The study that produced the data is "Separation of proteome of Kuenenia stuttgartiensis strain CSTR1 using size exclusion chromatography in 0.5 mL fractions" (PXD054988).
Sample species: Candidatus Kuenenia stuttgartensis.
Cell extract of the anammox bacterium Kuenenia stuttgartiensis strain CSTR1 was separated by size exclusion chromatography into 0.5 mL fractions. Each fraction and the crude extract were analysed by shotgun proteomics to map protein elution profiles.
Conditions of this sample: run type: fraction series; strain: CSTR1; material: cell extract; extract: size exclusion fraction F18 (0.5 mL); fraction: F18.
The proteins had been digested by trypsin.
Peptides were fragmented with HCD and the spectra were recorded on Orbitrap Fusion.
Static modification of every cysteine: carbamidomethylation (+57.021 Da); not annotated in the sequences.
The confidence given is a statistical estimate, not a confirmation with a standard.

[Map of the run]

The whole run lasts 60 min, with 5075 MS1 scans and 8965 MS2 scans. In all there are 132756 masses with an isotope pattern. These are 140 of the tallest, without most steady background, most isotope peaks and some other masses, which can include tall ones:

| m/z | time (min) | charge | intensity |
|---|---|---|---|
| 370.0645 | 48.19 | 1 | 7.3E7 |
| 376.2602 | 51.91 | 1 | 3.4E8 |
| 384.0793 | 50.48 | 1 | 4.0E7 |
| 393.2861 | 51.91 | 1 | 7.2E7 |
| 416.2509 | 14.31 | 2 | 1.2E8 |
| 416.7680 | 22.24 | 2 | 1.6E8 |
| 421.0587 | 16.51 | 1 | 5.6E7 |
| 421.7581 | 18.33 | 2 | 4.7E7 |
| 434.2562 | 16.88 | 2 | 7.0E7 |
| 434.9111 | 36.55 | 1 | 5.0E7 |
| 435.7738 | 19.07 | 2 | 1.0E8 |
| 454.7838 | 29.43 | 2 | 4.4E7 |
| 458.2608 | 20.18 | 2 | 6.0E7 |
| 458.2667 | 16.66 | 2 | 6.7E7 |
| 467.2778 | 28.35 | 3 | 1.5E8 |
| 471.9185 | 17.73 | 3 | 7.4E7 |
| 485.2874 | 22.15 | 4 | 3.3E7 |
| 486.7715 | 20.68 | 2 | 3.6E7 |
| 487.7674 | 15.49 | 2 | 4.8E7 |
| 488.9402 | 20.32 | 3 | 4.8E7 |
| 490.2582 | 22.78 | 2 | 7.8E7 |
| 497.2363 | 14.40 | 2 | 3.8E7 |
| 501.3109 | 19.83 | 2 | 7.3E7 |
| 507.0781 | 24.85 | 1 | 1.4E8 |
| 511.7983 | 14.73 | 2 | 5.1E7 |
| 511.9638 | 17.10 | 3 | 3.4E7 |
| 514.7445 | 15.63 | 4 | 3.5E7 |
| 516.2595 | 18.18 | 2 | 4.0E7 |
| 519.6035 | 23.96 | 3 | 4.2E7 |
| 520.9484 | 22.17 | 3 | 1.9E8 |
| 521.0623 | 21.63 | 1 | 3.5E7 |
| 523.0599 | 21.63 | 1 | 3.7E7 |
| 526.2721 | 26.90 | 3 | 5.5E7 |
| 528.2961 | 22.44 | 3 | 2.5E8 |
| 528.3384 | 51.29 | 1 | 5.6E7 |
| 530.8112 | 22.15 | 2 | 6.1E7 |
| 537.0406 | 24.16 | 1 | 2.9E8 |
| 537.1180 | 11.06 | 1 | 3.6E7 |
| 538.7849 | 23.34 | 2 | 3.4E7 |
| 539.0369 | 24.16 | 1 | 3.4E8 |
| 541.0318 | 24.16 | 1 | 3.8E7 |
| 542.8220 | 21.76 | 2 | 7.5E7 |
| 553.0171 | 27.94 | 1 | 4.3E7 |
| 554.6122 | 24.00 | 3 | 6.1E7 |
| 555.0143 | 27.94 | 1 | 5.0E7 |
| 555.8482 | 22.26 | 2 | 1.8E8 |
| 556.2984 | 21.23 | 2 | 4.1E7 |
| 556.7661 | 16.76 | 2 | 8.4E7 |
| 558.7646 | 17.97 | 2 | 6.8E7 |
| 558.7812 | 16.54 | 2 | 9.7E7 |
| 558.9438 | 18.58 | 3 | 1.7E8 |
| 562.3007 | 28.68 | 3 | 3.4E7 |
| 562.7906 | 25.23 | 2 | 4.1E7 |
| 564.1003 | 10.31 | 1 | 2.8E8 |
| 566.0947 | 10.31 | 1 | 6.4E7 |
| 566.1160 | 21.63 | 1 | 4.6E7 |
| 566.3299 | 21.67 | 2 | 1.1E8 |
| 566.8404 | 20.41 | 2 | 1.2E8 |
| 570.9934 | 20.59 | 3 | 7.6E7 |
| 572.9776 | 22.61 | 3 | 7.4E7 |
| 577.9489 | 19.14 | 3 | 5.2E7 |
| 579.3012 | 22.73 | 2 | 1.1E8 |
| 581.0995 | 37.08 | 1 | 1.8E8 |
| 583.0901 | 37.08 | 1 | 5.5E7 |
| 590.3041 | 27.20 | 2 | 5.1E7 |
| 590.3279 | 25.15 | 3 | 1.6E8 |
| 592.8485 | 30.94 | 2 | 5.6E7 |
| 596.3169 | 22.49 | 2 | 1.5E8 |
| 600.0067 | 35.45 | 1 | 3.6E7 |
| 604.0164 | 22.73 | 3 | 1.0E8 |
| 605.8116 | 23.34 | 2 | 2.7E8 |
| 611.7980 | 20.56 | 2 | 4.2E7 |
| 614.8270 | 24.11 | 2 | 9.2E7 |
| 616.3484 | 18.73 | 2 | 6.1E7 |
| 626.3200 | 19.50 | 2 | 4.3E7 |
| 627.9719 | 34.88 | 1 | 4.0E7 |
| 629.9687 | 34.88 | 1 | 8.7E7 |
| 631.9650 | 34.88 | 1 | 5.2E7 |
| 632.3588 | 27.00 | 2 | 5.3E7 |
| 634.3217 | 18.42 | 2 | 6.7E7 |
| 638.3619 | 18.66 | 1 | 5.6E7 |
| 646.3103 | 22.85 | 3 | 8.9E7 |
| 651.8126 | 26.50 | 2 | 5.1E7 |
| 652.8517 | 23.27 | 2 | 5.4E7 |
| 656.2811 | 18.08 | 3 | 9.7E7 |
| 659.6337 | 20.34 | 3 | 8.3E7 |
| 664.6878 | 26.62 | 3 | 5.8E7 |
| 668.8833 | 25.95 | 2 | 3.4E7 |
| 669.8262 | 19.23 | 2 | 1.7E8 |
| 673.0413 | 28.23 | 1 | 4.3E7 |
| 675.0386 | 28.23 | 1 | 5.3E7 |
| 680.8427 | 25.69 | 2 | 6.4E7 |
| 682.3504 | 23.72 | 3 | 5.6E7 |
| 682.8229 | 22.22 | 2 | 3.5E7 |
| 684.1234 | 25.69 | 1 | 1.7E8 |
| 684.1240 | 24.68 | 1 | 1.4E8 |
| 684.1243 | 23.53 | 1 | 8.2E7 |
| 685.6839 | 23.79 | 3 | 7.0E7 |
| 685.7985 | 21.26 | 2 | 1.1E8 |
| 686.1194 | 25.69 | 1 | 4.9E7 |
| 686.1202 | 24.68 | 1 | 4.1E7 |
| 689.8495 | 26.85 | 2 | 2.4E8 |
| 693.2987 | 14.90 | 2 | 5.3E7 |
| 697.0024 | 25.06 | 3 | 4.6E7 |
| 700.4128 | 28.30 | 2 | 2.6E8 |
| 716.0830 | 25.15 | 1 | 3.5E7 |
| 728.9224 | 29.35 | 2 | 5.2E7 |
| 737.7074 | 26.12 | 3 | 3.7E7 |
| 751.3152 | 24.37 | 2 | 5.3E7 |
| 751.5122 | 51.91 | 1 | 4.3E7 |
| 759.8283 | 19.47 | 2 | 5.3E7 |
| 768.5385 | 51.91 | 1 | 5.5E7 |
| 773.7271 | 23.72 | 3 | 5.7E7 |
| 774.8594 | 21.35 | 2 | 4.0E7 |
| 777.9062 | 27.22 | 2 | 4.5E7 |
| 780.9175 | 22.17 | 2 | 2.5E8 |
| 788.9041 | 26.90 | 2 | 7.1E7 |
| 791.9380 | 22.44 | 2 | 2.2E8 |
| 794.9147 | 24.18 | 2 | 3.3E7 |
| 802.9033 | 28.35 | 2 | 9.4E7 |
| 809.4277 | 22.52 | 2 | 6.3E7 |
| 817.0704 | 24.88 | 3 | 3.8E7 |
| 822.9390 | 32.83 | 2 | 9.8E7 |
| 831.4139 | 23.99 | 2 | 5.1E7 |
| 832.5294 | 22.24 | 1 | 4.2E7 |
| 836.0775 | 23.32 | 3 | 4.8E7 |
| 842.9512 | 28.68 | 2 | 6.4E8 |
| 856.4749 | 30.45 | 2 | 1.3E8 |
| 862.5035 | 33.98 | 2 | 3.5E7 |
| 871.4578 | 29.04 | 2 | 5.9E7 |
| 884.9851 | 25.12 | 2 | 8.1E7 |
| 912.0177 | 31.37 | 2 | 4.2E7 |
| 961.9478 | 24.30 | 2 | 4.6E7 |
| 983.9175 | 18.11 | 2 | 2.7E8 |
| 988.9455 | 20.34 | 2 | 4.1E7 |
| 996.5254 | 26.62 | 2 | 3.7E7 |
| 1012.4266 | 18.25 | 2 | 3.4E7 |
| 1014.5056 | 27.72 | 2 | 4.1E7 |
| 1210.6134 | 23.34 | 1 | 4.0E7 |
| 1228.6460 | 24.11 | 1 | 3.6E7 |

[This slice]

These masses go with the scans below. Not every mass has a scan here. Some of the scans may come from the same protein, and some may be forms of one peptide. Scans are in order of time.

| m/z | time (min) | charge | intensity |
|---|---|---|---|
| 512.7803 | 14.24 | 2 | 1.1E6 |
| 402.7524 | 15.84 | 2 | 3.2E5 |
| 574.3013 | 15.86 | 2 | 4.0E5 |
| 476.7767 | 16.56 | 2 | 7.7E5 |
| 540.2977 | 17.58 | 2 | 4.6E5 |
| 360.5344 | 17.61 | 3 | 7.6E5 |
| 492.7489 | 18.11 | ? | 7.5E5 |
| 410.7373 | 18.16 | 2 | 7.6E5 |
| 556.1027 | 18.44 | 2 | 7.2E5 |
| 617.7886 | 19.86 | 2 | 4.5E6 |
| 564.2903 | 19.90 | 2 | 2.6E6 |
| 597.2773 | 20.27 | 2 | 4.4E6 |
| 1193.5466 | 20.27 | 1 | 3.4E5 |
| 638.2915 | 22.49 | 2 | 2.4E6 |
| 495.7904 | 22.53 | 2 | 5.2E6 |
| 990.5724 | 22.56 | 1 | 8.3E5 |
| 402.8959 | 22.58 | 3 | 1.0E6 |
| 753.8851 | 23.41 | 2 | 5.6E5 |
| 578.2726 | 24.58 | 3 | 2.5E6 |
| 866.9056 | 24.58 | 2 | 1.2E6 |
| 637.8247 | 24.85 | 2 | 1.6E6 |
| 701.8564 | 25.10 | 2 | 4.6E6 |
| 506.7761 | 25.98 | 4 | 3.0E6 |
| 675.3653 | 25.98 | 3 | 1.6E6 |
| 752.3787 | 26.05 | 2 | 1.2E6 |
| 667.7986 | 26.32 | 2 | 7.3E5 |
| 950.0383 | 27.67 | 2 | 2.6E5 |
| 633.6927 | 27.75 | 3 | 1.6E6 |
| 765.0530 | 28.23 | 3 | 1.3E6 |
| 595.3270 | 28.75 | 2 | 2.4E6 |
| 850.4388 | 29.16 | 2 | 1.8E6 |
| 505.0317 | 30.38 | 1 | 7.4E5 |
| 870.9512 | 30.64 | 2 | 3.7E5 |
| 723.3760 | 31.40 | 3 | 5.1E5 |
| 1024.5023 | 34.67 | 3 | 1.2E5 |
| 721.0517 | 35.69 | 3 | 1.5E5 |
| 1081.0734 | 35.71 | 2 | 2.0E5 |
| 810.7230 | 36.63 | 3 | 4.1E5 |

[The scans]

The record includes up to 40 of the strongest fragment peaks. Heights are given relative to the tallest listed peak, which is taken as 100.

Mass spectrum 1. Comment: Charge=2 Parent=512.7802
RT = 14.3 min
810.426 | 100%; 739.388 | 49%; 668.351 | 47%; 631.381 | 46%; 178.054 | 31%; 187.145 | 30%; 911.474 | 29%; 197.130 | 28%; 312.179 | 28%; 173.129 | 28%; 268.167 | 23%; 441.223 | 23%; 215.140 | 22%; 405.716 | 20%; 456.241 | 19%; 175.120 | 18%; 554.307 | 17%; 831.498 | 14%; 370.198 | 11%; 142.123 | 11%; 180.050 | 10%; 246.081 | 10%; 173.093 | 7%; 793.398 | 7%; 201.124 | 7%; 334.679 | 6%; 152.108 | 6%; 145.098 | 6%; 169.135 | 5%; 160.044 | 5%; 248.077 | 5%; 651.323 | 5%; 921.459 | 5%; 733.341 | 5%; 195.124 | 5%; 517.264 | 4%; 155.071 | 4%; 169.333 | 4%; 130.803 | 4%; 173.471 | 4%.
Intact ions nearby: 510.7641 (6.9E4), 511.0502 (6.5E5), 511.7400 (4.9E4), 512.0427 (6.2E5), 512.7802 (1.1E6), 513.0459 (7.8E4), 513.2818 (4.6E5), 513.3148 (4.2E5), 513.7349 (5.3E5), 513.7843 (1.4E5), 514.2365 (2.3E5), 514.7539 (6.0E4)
Match: LTAANIEHR
Match confidence: 99%
Lower-ranked matches: none in contention
Ions assigned:
145.098	internal TA-28
173.093	internal TA
175.120	y1
187.145	a2
197.130	b2-18
215.140	b2
268.167	b3-18
312.179	y2
334.679	y5^2+
370.198	y6^2+
405.716	y7^2+
441.223	y3
456.241	y8^2+
554.307	y4
651.323	y5-17
668.351	y5
739.388	y6
793.398	y7-17
810.426	y7
911.474	y8

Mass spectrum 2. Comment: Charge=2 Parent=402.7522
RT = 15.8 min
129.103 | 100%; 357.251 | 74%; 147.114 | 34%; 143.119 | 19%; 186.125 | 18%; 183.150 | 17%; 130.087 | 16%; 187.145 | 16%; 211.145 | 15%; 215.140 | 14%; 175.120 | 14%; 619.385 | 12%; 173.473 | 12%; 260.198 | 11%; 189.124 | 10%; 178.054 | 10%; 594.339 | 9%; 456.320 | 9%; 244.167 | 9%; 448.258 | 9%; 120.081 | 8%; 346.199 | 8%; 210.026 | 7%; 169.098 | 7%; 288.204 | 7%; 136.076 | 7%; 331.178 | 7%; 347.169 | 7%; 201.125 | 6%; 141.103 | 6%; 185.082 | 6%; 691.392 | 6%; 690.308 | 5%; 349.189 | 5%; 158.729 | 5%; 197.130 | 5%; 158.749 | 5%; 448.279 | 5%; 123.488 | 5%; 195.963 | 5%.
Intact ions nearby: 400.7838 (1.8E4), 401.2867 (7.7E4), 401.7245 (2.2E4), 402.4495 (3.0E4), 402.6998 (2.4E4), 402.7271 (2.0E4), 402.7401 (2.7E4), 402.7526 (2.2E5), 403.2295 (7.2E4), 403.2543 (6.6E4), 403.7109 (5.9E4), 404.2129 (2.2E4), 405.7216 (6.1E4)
Match: GKYVPLK
Match confidence: 99%
Lower-ranked matches: none in contention
Ions assigned:
129.103	y1-18
130.087	y1-17
136.076	immonium Y
147.114	y1
169.098	b2-17
186.125	b2
260.198	y2
331.178	b3-18
349.189	b3
357.251	y3
448.258	b4
456.320	y4
619.385	y5

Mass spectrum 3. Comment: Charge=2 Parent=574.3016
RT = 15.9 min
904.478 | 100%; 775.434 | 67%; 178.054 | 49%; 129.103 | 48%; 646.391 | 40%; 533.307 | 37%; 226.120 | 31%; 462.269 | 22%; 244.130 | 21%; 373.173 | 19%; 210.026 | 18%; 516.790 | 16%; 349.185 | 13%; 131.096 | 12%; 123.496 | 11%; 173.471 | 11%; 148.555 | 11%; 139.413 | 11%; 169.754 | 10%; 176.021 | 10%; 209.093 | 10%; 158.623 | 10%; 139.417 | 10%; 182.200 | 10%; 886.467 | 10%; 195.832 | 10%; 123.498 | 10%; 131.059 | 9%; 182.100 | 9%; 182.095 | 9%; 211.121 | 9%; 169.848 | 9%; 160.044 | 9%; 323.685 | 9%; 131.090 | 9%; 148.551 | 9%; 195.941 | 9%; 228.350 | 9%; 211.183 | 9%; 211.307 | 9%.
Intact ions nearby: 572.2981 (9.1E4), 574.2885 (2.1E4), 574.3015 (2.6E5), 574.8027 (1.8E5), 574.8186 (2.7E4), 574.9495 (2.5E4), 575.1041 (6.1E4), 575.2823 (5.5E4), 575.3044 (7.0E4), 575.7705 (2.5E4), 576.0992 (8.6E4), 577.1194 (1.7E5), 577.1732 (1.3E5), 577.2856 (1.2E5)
Match: DKEELALSSR
Match confidence: 99%
Lower-ranked matches: none in contention
Ions assigned:
226.120	b2-18
244.130	b2
349.185	y3
373.173	b3
462.269	y4
516.790	y9^2+
533.307	y5
646.391	y6
775.434	y7
904.478	y8

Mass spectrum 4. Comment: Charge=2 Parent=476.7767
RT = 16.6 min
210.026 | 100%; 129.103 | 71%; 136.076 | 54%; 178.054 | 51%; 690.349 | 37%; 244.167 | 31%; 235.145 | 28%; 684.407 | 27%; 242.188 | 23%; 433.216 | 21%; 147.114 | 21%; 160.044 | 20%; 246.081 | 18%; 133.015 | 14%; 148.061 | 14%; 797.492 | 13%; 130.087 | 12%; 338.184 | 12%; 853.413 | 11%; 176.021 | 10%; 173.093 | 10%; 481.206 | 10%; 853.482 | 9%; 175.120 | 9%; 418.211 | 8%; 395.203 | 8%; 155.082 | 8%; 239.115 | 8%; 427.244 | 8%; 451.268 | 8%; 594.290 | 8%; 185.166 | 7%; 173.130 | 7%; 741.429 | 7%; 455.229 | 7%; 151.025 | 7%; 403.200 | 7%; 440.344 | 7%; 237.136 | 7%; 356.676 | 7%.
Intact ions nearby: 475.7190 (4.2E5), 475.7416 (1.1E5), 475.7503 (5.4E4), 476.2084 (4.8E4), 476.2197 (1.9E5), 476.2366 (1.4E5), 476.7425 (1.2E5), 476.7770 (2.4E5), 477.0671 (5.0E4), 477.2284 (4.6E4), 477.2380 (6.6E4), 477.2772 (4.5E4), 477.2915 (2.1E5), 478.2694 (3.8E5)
Match: NYKTSVIK
Match confidence: 40%
Lower-ranked matches: none in contention
Ions assigned:
129.103	y1-18
130.087	y1-17
136.076	immonium Y
147.114	y1
242.188	y2-18
594.290	b5

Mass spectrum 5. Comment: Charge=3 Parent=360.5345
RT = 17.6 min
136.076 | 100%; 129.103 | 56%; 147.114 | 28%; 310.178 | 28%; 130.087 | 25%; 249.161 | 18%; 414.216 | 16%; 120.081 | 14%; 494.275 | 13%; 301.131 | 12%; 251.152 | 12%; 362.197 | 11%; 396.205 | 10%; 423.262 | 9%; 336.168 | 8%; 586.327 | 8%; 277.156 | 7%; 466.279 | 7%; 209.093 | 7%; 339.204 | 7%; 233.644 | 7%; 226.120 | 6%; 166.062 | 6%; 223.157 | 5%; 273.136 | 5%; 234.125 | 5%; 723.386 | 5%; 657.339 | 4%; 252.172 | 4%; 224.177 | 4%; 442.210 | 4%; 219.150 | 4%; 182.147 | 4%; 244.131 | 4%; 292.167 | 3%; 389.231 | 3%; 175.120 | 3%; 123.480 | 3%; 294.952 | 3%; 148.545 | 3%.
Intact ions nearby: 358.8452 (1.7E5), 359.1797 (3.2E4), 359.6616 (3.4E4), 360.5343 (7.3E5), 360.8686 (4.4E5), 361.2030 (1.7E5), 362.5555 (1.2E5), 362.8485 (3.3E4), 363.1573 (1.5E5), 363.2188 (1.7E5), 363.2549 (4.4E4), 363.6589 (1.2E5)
Match: DKIHYLYK
Match confidence: 99%
Lower-ranked matches: none in contention
Ions assigned:
129.103	y1-18
130.087	y1-17
136.076	immonium Y
147.114	y1
223.157	internal IH-28
226.120	b2-18
244.131	b2
249.161	internal YL-28
251.152	internal IH
273.136	internal HY-28
277.156	internal YL
292.167	y2-18
301.131	internal HY
310.178	y2
339.204	b3-18
362.197	y5^2+
414.216	internal IHY
423.262	y3
466.279	a4
494.275	b4
586.327	y4
657.339	b5
723.386	y5

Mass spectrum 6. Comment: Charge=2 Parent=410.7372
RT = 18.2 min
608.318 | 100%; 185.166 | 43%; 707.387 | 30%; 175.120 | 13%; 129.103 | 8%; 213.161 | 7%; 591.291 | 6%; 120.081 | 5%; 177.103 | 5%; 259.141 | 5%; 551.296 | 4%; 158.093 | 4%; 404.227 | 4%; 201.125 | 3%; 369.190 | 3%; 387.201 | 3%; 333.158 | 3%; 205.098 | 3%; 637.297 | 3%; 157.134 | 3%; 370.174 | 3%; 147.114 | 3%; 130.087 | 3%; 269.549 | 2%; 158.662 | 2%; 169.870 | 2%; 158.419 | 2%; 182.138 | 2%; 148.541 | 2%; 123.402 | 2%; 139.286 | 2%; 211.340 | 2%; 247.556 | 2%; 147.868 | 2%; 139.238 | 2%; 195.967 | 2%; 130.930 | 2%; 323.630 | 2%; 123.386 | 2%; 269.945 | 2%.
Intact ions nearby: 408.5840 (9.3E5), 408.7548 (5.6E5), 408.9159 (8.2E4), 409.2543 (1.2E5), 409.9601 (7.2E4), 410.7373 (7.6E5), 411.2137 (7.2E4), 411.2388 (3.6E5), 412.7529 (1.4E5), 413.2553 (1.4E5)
Match: IVGFQTR
Match confidence: 99%
Lower-ranked matches: none in contention
Ions assigned:
120.081	immonium F
158.093	y1-17
175.120	y1
177.103	internal GF-28
185.166	a2
205.098	internal GF
213.161	b2
259.141	y2-17
333.158	internal GFQ
387.201	y3-17
404.227	y3
551.296	y4
591.291	y5-17
608.318	y5
707.387	y6

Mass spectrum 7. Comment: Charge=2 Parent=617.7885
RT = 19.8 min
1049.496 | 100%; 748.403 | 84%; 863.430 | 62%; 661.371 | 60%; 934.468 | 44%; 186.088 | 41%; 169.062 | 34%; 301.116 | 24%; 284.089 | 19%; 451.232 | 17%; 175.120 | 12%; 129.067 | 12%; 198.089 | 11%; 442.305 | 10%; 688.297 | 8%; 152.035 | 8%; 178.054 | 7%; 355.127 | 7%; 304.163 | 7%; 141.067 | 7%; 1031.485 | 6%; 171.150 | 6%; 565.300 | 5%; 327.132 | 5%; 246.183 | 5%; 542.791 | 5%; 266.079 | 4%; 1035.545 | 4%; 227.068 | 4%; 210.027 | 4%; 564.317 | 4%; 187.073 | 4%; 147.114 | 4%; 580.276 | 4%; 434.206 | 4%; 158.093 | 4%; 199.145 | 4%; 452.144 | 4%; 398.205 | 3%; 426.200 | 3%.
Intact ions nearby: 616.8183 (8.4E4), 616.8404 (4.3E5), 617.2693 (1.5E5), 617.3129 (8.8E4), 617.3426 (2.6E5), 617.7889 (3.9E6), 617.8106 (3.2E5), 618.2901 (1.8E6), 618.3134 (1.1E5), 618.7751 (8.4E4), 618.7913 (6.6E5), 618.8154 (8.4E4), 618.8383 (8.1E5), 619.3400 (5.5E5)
Match: GQDADSPIFER
Match confidence: 99%
Lower-ranked matches: none in contention
Ions assigned:
158.093	a2
169.062	b2-17
175.120	y1
186.088	b2
187.073	internal DA
284.089	b3-17
301.116	b3
304.163	y2
355.127	b4-17
434.206	y3-17
451.232	y3
564.317	y4
580.276	y10-18^2+
661.371	y5
748.403	y6
863.430	y7
934.468	y8
1031.485	y9-18
1049.496	y9

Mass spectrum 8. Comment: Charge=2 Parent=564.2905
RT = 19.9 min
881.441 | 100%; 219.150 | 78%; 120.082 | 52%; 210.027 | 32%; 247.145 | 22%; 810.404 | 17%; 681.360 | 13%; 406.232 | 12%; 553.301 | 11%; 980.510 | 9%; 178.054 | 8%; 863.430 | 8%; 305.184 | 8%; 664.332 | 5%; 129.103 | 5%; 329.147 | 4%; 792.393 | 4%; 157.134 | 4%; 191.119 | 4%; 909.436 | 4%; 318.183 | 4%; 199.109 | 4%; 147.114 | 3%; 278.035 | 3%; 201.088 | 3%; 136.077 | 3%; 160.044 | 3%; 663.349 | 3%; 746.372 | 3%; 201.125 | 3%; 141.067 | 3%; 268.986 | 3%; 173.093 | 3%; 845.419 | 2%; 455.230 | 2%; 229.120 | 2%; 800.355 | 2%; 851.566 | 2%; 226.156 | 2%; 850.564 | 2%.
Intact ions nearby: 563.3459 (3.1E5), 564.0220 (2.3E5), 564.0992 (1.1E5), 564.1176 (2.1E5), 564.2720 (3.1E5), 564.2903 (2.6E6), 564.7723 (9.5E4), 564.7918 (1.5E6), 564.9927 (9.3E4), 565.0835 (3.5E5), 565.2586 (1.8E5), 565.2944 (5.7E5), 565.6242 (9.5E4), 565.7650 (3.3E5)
Match: FVAEQFTGTK
Match confidence: 99%
Lower-ranked matches: none in contention
Ions assigned:
120.082	immonium F
129.103	y1-18
147.114	y1
173.093	internal AE-28
201.088	internal AE
219.150	a2
247.145	b2
305.184	y3
318.183	b3
329.147	internal AEQ
406.232	y4
553.301	y5
663.349	y6-18
664.332	y6-17
681.360	y6
792.393	y7-18
810.404	y7
863.430	y8-18
881.441	y8
980.510	y9

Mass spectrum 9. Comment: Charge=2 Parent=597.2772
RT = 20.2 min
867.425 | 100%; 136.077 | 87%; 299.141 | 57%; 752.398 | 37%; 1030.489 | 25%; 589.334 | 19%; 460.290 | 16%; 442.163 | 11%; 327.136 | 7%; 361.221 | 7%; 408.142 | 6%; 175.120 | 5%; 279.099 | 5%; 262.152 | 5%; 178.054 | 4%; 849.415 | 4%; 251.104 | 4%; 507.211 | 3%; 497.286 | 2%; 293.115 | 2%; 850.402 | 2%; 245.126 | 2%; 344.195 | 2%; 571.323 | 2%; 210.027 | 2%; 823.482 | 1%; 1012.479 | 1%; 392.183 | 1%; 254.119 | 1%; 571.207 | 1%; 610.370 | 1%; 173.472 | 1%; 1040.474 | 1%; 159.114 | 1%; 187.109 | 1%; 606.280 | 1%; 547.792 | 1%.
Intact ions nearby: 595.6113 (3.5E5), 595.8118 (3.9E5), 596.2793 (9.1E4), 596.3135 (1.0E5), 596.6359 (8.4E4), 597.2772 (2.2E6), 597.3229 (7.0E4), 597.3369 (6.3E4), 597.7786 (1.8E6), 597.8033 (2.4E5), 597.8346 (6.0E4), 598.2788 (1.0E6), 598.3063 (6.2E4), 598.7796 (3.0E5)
Match: YYDYEVVSR
Match confidence: 99%
Lower-ranked matches: none in contention
Ions assigned:
136.077	immonium Y
159.114	internal VS-28
175.120	y1
187.109	internal VS
245.126	y2-17
251.104	internal YD-28
262.152	y2
279.099	internal YD
293.115	internal YE
299.141	a2
327.136	b2
344.195	y3-17
361.221	y3
392.183	internal YEV
408.142	internal DYE
442.163	b3
460.290	y4
507.211	internal DYEV
571.207	internal YDYE
571.323	y5-18
589.334	y5
752.398	y6
849.415	y7-18
850.402	y7-17
867.425	y7
1012.479	y8-18
1030.489	y8

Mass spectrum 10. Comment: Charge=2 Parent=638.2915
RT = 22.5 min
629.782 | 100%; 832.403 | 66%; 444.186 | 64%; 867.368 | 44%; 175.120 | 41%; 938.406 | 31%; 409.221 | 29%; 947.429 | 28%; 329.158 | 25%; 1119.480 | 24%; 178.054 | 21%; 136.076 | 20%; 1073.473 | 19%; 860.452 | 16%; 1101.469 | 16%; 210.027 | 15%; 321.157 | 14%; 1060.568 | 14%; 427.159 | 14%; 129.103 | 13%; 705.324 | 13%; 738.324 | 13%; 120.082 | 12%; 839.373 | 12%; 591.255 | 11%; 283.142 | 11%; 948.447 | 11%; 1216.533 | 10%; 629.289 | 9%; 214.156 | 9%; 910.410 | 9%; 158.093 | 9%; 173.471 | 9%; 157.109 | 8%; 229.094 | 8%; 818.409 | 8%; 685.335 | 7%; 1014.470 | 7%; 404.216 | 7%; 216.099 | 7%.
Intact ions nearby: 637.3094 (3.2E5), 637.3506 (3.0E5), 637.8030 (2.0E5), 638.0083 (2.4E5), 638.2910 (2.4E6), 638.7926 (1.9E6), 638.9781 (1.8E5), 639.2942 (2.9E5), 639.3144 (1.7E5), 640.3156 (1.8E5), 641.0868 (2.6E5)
Match: RGDDFFEAYR
Match confidence: 99%
Lower-ranked matches: none in contention
Ions assigned:
120.082	immonium F
136.076	immonium Y
157.109	y1-18
158.093	y1-17
175.120	y1
321.157	y2-17
329.158	b3
409.221	y3
427.159	b4-17
444.186	b4
591.255	b5
629.289	precursor-18^2+
629.782	precursor-17^2+
685.335	y5
738.324	b6
832.403	y6
839.373	a7
867.368	b7
910.410	a8
938.406	b8
947.429	y7
1073.473	a9
1101.469	b9
1119.480	y9

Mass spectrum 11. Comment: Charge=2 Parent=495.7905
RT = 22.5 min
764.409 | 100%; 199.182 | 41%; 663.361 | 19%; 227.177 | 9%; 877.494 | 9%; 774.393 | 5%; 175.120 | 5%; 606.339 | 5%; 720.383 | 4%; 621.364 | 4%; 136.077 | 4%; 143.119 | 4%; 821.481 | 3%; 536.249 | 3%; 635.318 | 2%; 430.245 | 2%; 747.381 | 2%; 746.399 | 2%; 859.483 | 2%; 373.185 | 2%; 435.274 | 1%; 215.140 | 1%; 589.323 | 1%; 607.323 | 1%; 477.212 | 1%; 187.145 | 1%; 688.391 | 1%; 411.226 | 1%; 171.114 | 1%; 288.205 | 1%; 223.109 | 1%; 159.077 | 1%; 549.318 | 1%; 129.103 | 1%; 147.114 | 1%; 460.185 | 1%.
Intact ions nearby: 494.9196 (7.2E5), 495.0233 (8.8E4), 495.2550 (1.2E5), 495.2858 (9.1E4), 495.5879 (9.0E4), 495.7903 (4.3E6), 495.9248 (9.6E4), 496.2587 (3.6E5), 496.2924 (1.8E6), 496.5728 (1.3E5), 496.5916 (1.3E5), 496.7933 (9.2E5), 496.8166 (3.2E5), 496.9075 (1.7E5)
Match: IITGGNFLR
Match confidence: 99%
Lower-ranked matches: none in contention
Ions assigned:
159.077	internal TG
175.120	y1
187.145	internal IT-28
199.182	a2
215.140	internal IT
227.177	b2
288.205	y2
430.245	y8-18^2+
435.274	y3
549.318	y4
606.339	y5
663.361	y6
746.399	y7-18
747.381	y7-17
764.409	y7
859.483	y8-18
877.494	y8

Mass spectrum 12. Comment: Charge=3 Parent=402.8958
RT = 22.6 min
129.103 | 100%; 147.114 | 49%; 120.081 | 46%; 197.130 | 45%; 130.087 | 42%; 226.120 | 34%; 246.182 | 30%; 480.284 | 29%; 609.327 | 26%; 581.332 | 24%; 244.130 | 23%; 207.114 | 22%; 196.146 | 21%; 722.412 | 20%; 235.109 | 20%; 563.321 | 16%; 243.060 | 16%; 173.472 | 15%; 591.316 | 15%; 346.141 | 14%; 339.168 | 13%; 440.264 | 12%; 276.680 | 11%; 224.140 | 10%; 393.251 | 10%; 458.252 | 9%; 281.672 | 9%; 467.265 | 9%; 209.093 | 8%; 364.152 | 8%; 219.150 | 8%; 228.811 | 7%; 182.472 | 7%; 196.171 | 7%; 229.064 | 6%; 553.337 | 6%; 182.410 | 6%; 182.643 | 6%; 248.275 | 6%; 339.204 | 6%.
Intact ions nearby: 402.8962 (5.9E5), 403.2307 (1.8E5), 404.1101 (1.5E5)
Match: QLDKLESFVK
Match confidence: 99%
Lower-ranked matches: none in contention
Ions assigned:
120.081	immonium F
129.103	y1-18
130.087	y1-17
147.114	y1
197.130	y3^2+
207.114	internal SF-28
224.140	b2-18
235.109	internal SF
244.130	internal DK
246.182	y2
339.168	b3-18
346.141	internal ESF-18
364.152	internal ESF
393.251	y3
467.265	b4-18
480.284	y4
581.332	b5-17
591.316	y5-18
609.327	y5
722.412	y6

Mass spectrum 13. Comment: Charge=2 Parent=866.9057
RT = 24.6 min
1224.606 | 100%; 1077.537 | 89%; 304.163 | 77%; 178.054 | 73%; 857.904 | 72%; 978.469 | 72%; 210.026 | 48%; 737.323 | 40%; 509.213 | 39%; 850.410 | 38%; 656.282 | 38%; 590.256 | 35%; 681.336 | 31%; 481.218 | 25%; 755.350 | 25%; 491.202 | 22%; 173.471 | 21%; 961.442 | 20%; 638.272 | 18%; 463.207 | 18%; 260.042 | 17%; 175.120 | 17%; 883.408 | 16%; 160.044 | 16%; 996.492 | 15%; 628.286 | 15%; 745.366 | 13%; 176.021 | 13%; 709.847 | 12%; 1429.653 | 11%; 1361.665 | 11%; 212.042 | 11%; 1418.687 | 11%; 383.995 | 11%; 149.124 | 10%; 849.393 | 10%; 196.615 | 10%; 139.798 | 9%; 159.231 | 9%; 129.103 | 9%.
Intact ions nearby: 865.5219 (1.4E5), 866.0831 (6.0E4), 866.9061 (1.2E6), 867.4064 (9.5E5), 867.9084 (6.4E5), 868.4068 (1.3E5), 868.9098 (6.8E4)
Match: ENAGHFVQLFGNDER
Match confidence: 99%
Lower-ranked matches: none in contention
Ions assigned:
175.120	y1
304.163	y2
481.218	a5
491.202	b5-18
509.213	b5
590.256	y5
628.286	a6
638.272	b6-18
656.282	b6
681.336	y11^2+
709.847	y12^2+
737.323	y6
745.366	y13^2+
755.350	b7
850.410	y7
857.904	precursor-18^2+
883.408	b8
961.442	y8-17
978.469	y8
996.492	b9
1077.537	y9
1224.606	y10
1361.665	y11
1418.687	y12
1429.653	b13

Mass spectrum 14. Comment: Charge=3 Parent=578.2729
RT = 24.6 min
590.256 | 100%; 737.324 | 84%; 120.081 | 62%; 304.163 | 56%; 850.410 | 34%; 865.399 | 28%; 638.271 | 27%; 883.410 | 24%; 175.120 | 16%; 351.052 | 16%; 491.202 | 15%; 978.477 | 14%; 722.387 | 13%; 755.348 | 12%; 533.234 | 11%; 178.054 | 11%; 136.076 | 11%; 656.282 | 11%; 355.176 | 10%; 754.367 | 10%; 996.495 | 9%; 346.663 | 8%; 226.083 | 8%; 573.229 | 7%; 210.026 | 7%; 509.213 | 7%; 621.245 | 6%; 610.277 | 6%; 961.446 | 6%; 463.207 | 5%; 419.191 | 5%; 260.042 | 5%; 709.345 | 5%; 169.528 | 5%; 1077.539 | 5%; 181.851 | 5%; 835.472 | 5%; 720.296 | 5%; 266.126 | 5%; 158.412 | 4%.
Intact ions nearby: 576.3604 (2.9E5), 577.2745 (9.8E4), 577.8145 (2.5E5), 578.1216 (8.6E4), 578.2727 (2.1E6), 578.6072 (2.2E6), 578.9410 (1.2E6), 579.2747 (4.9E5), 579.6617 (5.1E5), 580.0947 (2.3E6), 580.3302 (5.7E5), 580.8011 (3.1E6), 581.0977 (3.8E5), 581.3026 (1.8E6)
The same neutral mass as scan 13, in a different charge state and at about the same time. Recurring here: that scan's b9, y1, y2, y5, y6, y7, y8 and y9.
Match: ENAGHFVQLFGNDER
Match confidence: 99%
Lower-ranked matches: none in contention
Ions assigned:
120.081	immonium F
175.120	y1
226.083	b2-18
266.126	internal AGH
304.163	y2
419.191	y3
491.202	b5-18
509.213	b5
533.234	y4
573.229	y5-17
590.256	y5
638.271	b6-18
656.282	b6
720.296	y6-17
737.324	y6
755.348	b7
850.410	y7
865.399	b8-18
883.410	b8
961.446	y8-17
978.477	y8
996.495	b9
1077.539	y9

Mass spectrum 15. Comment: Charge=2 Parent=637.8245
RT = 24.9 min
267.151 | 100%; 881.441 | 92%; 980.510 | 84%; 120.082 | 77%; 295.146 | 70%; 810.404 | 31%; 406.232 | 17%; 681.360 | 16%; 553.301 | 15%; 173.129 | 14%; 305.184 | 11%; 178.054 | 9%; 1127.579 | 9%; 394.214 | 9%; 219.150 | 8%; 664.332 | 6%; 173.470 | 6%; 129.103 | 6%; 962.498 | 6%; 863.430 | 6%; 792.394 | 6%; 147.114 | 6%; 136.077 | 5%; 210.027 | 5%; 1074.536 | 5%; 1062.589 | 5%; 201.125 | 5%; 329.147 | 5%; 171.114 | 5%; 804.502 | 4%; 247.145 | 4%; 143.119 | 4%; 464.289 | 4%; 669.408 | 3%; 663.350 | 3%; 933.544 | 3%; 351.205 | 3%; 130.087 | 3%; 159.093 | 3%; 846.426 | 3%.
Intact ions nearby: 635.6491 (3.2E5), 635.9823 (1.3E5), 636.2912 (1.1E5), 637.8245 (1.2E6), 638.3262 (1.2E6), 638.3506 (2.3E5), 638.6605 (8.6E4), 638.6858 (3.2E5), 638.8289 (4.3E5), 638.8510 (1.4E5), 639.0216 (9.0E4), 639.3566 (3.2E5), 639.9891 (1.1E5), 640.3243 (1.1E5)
Against scan 8, this peptide measures about 147.07 Da heavier. Recurring here: that scan's y1, y3, y4, y5, y6, y7, y8 and y9. Moved by the same mass: scan 8's b2 to 394.214 (b3 here).
Match: FFVAEQFTGTK
Match confidence: 99%
Lower-ranked matches: none in contention
Ions assigned:
120.082	immonium F
129.103	y1-18
130.087	y1-17
143.119	internal VA-28
147.114	y1
171.114	internal VA
219.150	internal FV-28
247.145	internal FV
267.151	a2
295.146	b2
305.184	y3
329.147	internal AEQ
394.214	b3
406.232	y4
553.301	y5
663.350	y6-18
664.332	y6-17
681.360	y6
792.394	y7-18
810.404	y7
863.430	y8-18
881.441	y8
962.498	y9-18
980.510	y9
1127.579	y10

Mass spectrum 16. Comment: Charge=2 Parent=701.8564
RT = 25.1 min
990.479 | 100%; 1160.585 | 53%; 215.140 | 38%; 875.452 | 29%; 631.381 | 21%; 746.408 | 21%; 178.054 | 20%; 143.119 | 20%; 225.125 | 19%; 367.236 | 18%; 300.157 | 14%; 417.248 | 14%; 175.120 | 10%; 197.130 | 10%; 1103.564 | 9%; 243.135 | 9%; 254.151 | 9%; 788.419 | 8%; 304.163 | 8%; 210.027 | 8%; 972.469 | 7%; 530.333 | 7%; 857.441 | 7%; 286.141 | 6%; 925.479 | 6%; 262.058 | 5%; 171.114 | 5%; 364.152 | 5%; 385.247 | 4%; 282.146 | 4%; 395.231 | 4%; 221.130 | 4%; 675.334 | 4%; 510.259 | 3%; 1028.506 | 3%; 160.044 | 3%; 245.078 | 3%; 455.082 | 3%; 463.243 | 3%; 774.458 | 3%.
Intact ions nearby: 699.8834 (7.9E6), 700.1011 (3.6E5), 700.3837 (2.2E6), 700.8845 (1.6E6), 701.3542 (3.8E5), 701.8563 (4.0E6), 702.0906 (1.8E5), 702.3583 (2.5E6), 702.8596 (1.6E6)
Match: ELGIDEDTIIER
Match confidence: 99%
Lower-ranked matches: none in contention
Ions assigned:
143.119	internal LG-28
171.114	internal LG
175.120	y1
215.140	a2
225.125	b2-18
243.135	b2
245.078	internal DE
282.146	b3-18
286.141	internal GID
300.157	b3
304.163	y2
395.231	b4-18
417.248	y3
510.259	b5-18
530.333	y4
631.381	y5
746.408	y6
857.441	y7-18
875.452	y7
972.469	y8-18
990.479	y8
1103.564	y9
1160.585	y10

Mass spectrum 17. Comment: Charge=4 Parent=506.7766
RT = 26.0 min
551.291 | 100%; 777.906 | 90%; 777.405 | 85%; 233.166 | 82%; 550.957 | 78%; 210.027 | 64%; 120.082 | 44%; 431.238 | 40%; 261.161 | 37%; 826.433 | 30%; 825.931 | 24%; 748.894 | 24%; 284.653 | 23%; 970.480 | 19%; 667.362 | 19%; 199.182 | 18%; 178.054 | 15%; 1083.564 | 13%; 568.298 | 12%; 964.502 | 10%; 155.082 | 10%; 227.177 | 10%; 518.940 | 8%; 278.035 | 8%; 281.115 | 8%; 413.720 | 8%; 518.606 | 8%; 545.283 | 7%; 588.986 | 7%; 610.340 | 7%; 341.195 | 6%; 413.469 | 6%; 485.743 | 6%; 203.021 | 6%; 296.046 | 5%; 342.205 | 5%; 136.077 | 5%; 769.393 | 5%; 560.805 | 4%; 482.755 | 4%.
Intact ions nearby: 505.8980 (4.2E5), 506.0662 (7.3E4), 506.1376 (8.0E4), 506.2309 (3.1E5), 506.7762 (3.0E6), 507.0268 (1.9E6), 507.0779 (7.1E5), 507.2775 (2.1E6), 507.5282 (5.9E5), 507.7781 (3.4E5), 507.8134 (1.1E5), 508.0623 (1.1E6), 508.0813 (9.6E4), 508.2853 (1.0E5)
Match: FILPGYNVRPGEIHGAAGR
Match confidence: 99%
Lower-ranked matches: none in contention
Ions assigned:
120.082	immonium F
136.077	immonium Y
155.082	internal PG
199.182	internal IL-28
227.177	internal IL
233.166	a2
261.161	b2
284.653	y6^2+
341.195	y7^2+
413.469	y16^4+
413.720	y16^4+ isotope
431.238	y5
482.755	y10^2+
518.606	y15^3+
518.940	y15^3+ isotope
560.805	y11^2+
568.298	y6
610.340	y12^2+
667.362	y13^2+
748.894	y14^2+
777.405	y15^2+
777.906	y15^2+ isotope
964.502	y10

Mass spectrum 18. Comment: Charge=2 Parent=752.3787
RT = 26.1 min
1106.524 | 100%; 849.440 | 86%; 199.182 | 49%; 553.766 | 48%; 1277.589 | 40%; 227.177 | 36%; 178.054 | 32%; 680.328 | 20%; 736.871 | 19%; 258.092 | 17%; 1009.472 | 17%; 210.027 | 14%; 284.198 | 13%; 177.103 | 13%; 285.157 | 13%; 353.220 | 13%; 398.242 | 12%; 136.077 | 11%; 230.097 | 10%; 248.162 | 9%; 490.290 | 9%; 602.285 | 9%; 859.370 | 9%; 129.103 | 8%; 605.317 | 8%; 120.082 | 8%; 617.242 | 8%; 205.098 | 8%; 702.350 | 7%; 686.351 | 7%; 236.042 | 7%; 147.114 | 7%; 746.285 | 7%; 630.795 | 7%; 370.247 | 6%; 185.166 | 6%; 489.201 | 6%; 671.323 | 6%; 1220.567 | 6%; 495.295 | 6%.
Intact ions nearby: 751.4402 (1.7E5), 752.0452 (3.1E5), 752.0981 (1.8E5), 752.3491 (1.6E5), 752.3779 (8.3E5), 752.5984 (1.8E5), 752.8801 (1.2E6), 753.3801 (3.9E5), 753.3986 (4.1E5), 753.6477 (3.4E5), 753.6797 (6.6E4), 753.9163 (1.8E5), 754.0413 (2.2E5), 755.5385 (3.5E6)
Match: ILGNPCPFDEITK
Match confidence: 99%
Lower-ranked matches: none in contention
Ions assigned:
120.082	immonium F
129.103	y1-18
147.114	y1
199.182	a2
227.177	b2
230.097	internal PC-28
248.162	y2
258.092	internal PC
284.198	b3
285.157	internal LGN
370.247	a4
398.242	b4
489.201	internal PFDE
490.290	y4
495.295	b5
553.766	y9^2+
602.285	internal PFDEI
605.317	y5
617.242	internal PCPFD
746.285	internal PCPFDE
849.440	y7
1009.472	y8
1106.524	y9
1220.567	y10
1277.589	y11

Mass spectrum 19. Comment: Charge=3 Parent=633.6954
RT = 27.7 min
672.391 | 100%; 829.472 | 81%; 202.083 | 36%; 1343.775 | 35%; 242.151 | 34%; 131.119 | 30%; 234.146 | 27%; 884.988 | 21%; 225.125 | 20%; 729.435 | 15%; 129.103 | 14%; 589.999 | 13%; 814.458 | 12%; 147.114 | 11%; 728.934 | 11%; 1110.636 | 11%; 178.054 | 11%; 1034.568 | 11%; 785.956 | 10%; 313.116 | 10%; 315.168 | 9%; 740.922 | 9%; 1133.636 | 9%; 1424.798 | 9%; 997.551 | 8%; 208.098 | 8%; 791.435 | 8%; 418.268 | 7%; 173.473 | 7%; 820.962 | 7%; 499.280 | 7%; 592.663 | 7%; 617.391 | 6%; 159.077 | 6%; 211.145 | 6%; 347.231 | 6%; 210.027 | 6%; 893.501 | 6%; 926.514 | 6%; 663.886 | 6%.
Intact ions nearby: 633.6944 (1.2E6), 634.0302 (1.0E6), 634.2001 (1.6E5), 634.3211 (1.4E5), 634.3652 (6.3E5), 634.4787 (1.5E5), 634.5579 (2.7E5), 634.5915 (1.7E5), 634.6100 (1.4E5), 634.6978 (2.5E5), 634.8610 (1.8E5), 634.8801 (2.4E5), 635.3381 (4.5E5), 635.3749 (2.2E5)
Match: LQSNLPLVSRPFEALSK
Match confidence: 99%
Lower-ranked matches: none in contention
Ions assigned:
129.103	y1-18
147.114	y1
202.083	internal SN
211.145	internal LP
225.125	b2-17
234.146	y2
242.151	b2
315.168	internal SNL
347.231	y3
418.268	y4
672.391	y12^2+
728.934	y13^2+
729.435	y13^2+ isotope
785.956	y14^2+
791.435	y7
820.962	y15-17^2+
829.472	y15^2+
884.988	y16-17^2+
893.501	y16^2+
1034.568	y9
1133.636	y10
1343.775	y12

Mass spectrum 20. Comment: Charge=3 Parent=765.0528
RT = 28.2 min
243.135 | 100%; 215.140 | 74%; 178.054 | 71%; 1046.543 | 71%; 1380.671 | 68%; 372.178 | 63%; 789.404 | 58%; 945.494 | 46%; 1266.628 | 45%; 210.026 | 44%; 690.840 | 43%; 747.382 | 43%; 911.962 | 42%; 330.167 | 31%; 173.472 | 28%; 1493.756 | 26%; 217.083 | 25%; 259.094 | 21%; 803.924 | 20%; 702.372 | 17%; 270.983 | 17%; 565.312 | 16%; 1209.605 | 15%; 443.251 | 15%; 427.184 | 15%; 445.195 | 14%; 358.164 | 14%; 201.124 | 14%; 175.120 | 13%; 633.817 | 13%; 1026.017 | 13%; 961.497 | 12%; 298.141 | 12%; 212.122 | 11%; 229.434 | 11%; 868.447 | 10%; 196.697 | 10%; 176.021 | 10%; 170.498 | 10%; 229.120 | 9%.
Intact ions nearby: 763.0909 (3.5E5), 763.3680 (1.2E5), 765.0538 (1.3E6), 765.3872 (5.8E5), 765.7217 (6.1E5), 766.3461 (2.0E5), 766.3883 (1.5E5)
Match: IEEVSEIINGYTGVSHNYLR
Match confidence: 99%
Lower-ranked matches: none in contention
Ions assigned:
175.120	y1
201.124	internal EV-28
215.140	a2
217.083	internal SE
229.120	internal EV
243.135	b2
259.094	internal EE
330.167	internal SEI
358.164	internal EEV
372.178	b3
443.251	internal SEII
445.195	internal EEVS
565.312	y4
633.817	y11^2+
690.840	y12^2+
702.372	y5
747.382	y13^2+
789.404	y6
803.924	y14^2+
868.447	y15^2+
911.962	y16^2+
945.494	y8
961.497	y17^2+
1026.017	y18^2+
1046.543	y9
1209.605	y10
1266.628	y11
1380.671	y12
1493.756	y13

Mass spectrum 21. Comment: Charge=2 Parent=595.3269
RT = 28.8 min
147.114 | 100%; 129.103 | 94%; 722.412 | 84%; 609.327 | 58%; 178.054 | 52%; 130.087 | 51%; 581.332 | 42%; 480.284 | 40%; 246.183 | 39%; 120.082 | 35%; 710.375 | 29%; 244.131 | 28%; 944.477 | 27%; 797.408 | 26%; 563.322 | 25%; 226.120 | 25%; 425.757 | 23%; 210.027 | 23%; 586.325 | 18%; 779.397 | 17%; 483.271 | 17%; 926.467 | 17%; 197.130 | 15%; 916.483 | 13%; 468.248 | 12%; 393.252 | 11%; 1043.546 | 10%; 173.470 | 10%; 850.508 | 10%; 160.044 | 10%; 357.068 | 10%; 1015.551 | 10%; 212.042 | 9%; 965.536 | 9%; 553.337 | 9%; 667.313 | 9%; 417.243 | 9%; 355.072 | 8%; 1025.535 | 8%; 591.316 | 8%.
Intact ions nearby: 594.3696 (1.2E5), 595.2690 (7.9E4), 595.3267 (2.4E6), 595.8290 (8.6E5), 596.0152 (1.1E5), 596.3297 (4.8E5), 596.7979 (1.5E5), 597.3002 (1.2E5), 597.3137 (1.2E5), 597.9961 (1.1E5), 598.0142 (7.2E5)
Relative to scan 12, the neutral mass is about 17.03 Da lighter. Recurring here: that scan's y1, y2, y3, y4, y5 and y6.
Match: [Gln->pyro-Glu]-QLDKLESFVK
Match confidence: 99%
Lower-ranked matches: none in contention
Ions assigned:
120.082	immonium F
129.103	y1-18
130.087	y1-17
147.114	y1
197.130	a2
244.131	internal DK
246.183	y2
393.252	y3
417.243	y7-17^2+
425.757	y7^2+
468.248	b4
480.284	y4
483.271	y8^2+
553.337	a5
563.322	b5-18
581.332	b5
586.325	precursor-18^2+
591.316	y5-18
609.327	y5
710.375	b6
722.412	y6
779.397	b7-18
797.408	b7
850.508	y7
916.483	a8
926.467	b8-18
944.477	b8
965.536	y8
1015.551	a9
1025.535	b9-18
1043.546	b9

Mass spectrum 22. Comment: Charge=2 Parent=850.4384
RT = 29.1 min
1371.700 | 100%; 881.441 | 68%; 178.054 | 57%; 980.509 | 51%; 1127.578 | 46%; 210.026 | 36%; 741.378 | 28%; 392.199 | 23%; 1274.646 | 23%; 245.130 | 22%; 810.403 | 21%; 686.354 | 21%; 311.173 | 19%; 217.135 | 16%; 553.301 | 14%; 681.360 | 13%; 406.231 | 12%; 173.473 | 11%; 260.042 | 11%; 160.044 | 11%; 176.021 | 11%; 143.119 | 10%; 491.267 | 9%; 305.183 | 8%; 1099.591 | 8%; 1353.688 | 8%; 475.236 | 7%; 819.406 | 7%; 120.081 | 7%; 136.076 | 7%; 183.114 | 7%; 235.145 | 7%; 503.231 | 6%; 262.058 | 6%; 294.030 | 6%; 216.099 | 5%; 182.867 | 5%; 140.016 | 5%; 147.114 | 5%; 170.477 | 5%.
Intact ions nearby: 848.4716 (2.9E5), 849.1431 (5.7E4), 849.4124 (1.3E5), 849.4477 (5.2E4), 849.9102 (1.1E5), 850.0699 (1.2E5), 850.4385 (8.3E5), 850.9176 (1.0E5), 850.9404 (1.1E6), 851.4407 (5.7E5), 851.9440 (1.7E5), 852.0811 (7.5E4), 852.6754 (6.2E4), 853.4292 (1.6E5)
Compared with scan 15, this peptide measures about 425.23 Da heavier. Shared peaks include that scan's y3, y4, y5, y6, y7, y8, y9 and y10.
Match: LSQPFFVAEQFTGTK
Match confidence: 99%
Lower-ranked matches: none in contention
Ions assigned:
120.081	immonium F
147.114	y1
183.114	b2-18
216.099	internal SQ
217.135	internal PF-28
245.130	internal PF
305.183	y3
311.173	b3-18
392.199	internal PFF
406.231	y4
491.267	internal PFFV
553.301	y5
681.360	y6
686.354	y12^2+
741.378	y13-18^2+
810.403	y7
881.441	y8
980.509	y9
1127.578	y10
1274.646	y11
1353.688	y12-18
1371.700	y12

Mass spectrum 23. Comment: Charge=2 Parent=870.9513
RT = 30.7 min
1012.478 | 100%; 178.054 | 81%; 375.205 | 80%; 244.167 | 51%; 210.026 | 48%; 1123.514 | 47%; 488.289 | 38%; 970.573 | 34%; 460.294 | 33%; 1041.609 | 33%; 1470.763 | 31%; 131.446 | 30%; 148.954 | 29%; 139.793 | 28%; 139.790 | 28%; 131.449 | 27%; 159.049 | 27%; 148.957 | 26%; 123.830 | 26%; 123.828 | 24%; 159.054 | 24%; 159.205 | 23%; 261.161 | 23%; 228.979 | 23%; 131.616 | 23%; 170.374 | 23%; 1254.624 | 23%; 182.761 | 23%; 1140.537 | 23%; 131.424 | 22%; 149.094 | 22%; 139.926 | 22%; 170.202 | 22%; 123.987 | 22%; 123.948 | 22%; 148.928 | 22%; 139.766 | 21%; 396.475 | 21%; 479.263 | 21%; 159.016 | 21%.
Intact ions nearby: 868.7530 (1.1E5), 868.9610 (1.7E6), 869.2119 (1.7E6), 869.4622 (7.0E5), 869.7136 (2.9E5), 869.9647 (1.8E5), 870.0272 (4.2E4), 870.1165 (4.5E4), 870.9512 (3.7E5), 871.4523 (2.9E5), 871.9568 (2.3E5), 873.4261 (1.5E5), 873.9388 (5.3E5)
Match: LFNLIQPDSAYFGQK
Match confidence: 90%
Lower-ranked matches: none in contention
Ions assigned:
261.161	b2
375.205	b3
460.294	a4
479.263	y4
488.289	b4
1012.478	y9
1123.514	y10-17
1140.537	y10

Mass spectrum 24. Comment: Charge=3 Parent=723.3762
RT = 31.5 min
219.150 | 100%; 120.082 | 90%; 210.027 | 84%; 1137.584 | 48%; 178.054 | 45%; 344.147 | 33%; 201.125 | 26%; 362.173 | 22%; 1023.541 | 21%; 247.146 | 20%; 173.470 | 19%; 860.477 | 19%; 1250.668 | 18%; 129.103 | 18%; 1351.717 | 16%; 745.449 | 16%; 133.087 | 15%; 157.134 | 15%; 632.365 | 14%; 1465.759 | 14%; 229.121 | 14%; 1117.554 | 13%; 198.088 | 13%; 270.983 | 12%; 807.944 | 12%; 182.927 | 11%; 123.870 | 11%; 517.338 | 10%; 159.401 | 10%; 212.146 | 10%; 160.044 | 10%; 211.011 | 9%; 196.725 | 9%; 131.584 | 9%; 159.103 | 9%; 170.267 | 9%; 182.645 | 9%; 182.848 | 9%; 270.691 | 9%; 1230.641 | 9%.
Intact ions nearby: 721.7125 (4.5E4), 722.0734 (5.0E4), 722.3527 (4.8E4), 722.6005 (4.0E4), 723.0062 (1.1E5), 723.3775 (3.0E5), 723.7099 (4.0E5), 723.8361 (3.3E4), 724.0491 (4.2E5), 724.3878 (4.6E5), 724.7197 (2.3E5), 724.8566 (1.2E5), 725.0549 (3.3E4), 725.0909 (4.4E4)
Match: FVDIDLNTLNYDIDELKK
Match confidence: 99%
Lower-ranked matches: none in contention
Ions assigned:
120.082	immonium F
129.103	y1-18
201.125	internal DI-28
219.150	a2
229.121	internal DI
247.146	b2
344.147	internal DID
362.173	b3
517.338	y4
632.365	y5
745.449	y6
860.477	y7
1023.541	y8
1137.584	y9
1250.668	y10
1351.717	y11
1465.759	y12

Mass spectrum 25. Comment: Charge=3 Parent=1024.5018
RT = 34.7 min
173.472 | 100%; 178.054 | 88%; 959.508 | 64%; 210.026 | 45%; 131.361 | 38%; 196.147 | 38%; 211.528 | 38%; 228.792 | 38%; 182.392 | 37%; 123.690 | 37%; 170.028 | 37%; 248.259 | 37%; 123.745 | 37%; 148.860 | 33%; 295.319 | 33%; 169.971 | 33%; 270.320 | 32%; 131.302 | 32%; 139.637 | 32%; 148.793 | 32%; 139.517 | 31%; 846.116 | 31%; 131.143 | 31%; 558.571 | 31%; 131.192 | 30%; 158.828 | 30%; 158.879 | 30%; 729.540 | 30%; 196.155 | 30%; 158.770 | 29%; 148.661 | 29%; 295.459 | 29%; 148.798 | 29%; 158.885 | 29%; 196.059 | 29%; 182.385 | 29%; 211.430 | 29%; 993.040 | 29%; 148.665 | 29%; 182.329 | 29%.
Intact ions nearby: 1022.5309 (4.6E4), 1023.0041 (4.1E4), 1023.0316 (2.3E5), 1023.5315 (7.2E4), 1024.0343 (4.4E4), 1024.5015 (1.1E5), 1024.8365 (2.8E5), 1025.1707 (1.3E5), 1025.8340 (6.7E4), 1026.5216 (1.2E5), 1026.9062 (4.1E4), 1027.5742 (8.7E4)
Match: none found

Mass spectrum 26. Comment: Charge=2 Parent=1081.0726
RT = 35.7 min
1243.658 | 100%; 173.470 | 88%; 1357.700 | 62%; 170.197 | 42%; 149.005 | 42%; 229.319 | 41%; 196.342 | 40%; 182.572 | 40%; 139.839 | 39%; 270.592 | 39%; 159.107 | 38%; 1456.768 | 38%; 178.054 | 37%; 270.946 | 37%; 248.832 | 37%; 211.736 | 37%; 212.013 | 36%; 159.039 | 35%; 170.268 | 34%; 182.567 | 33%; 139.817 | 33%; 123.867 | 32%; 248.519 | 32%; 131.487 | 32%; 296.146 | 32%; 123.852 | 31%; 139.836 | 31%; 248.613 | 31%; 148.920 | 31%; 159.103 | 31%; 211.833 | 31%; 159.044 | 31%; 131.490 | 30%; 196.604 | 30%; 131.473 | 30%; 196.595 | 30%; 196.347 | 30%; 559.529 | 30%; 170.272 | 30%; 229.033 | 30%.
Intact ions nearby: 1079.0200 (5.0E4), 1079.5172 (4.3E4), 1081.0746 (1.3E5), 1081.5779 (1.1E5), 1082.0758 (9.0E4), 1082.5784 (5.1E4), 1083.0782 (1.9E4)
Match: IDYLSIVNPETLEAVTEVR
Match confidence: 60%
Lower-ranked matches: none in contention
Ions assigned:
1243.658	y11
1357.700	y12
1456.768	y13

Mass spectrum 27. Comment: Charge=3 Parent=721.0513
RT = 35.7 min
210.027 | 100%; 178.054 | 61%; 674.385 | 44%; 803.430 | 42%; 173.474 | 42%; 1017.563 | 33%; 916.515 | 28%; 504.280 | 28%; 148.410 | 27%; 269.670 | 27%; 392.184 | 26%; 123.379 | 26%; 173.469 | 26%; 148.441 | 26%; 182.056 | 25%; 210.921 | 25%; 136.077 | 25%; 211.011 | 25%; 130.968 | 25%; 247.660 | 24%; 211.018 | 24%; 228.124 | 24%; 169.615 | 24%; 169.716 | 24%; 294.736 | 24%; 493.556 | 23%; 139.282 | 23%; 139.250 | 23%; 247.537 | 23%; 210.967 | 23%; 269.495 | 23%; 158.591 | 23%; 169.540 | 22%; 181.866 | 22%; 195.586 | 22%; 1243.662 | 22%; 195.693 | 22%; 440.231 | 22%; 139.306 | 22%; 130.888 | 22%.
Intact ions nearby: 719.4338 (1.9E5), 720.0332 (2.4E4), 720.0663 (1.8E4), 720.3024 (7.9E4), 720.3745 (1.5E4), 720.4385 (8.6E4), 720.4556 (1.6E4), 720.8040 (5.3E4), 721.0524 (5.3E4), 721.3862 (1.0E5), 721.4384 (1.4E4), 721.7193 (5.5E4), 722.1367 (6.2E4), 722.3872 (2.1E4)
Match: IDYLSIVNPETLEAVTEVR
Match confidence: 90%
Lower-ranked matches: none in contention
Ions assigned:
136.077	immonium Y
392.184	b3
504.280	y4
674.385	y6
803.430	y7
916.515	y8
1017.563	y9
1243.662	y11

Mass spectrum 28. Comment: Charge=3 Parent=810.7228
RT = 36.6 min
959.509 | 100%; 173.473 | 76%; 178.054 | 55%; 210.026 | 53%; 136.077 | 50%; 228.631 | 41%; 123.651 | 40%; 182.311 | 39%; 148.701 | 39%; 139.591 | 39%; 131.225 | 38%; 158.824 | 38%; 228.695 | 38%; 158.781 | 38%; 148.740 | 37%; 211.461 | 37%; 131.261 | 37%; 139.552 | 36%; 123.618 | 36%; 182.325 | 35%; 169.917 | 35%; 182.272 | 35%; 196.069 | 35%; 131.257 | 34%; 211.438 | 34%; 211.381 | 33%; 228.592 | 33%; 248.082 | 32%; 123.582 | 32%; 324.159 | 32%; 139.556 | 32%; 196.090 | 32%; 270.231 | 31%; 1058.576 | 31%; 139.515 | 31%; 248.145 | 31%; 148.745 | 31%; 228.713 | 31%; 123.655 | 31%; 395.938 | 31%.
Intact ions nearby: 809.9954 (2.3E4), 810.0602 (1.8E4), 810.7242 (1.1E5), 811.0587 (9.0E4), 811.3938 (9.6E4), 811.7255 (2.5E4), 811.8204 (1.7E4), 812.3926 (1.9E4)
Match: YDNLPEQAFYMVGGIEEVVEK
Match confidence: 60%
Lower-ranked matches: none in contention
Ions assigned:
136.077	immonium Y
959.509	y9
1058.576	y10

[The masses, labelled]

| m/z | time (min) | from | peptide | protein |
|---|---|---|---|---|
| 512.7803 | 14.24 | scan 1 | LTAANIEHR | GDP-4-keto-6-deoxy-D-mannose 3-dehydratase (A0A2C9CFW4) |
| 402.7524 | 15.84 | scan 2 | GKYVPLK | atpD |
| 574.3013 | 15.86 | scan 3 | DKEELALSSR | panC |
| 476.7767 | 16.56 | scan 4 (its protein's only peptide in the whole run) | NYKTSVIK (only a guess) | Uncharacterized protein (Q1Q524), if the peptide is right (rests on one peptide) |
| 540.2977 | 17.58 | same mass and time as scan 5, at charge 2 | DKIHYLYK | GDP-4-keto-6-deoxy-D-mannose 3-dehydratase (A0A2C9CFW4) |
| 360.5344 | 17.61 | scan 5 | DKIHYLYK | GDP-4-keto-6-deoxy-D-mannose 3-dehydratase (A0A2C9CFW4) |
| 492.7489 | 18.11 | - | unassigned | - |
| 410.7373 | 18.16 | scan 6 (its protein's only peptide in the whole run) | IVGFQTR | sat (rests on one peptide) |
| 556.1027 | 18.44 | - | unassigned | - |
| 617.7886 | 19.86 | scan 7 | GQDADSPIFER | GDP-4-keto-6-deoxy-D-mannose 3-dehydratase (A0A2C9CFW4) |
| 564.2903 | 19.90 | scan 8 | FVAEQFTGTK | atpD |
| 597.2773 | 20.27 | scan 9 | YYDYEVVSR | GDP-4-keto-6-deoxy-D-mannose 3-dehydratase (A0A2C9CFW4) |
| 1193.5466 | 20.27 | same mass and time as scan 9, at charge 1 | YYDYEVVSR | GDP-4-keto-6-deoxy-D-mannose 3-dehydratase (A0A2C9CFW4) |
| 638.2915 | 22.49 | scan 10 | RGDDFFEAYR | GDP-4-keto-6-deoxy-D-mannose 3-dehydratase (A0A2C9CFW4) |
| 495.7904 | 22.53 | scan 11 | IITGGNFLR | GDP-4-keto-6-deoxy-D-mannose 3-dehydratase (A0A2C9CFW4) |
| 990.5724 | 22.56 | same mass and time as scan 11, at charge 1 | IITGGNFLR | GDP-4-keto-6-deoxy-D-mannose 3-dehydratase (A0A2C9CFW4) |
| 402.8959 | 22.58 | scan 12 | QLDKLESFVK | GDP-4-keto-6-deoxy-D-mannose 3-dehydratase (A0A2C9CFW4) |
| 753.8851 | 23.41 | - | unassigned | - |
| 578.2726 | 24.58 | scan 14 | ENAGHFVQLFGNDER | GDP-4-keto-6-deoxy-D-mannose 3-dehydratase (A0A2C9CFW4) |
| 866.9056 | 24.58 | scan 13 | ENAGHFVQLFGNDER | GDP-4-keto-6-deoxy-D-mannose 3-dehydratase (A0A2C9CFW4) |
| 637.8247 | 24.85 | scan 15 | FFVAEQFTGTK | atpD |
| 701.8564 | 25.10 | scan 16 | ELGIDEDTIIER | nirD/nirG |
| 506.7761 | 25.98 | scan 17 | FILPGYNVRPGEIHGAAGR | GDP-4-keto-6-deoxy-D-mannose 3-dehydratase (A0A2C9CFW4) |
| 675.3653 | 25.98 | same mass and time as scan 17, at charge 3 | FILPGYNVRPGEIHGAAGR | GDP-4-keto-6-deoxy-D-mannose 3-dehydratase (A0A2C9CFW4) |
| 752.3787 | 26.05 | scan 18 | ILGNPCPFDEITK | GDP-4-keto-6-deoxy-D-mannose 3-dehydratase (A0A2C9CFW4) |
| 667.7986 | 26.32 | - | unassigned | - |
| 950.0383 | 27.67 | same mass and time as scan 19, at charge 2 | LQSNLPLVSRPFEALSK | nirD/nirG |
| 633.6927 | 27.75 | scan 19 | LQSNLPLVSRPFEALSK | nirD/nirG |
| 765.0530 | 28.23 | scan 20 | IEEVSEIINGYTGVSHNYLR | nirD/nirG |
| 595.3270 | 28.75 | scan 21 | [Gln->pyro-Glu]-QLDKLESFVK | GDP-4-keto-6-deoxy-D-mannose 3-dehydratase (A0A2C9CFW4) |
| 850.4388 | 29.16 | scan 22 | LSQPFFVAEQFTGTK | atpD |
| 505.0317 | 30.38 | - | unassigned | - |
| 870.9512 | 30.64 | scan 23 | LFNLIQPDSAYFGQK | panC |
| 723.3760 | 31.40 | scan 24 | FVDIDLNTLNYDIDELKK | GDP-4-keto-6-deoxy-D-mannose 3-dehydratase (A0A2C9CFW4) |
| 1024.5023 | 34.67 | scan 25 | unassigned | - |
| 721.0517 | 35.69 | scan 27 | IDYLSIVNPETLEAVTEVR | panC |
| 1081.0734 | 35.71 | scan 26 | IDYLSIVNPETLEAVTEVR (uncertain) | panC, if the peptide is right |
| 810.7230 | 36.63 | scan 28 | YDNLPEQAFYMVGGIEEVVEK (uncertain) | atpD, if the peptide is right |

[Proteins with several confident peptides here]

- Scans 1, 5, 7, 9, 10, 11, 12, 13, 14, 17, 18, 21 and 24: 11 peptides of GDP-4-keto-6-deoxy-D-mannose 3-dehydratase (rfbE_4, A0A2C9CFW4, Kuenenia stuttgartiensis). These scans cover residues 103-120, 134-146, 219-258, 260-269, 273-287, 321-338, 344-352 and 374-381 of its 386 residues.
- Scans 2, 8, 15 and 22: 4 peptides of ATP synthase subunit beta (atpD, Q1Q3H0, Kuenenia stuttgartiensis). These scans cover residues 410-431 of its 471 residues. Scan 28 may belong here too.
- Scans 3, 23 and 27: 3 peptides of Pantothenate synthetase (panC, A0A2C9C9R8, Kuenenia stuttgartiensis). These scans cover residues 135-149, 178-187 and 239-257 of its 290 residues. Scan 26 may belong here too.
- Scans 16, 19 and 20: 3 peptides of siroheme decarboxylase (nirD/nirG, Q1PXI2, Kuenenia stuttgartiensis). These scans cover residues 14-42 and 80-99 of its 155 residues.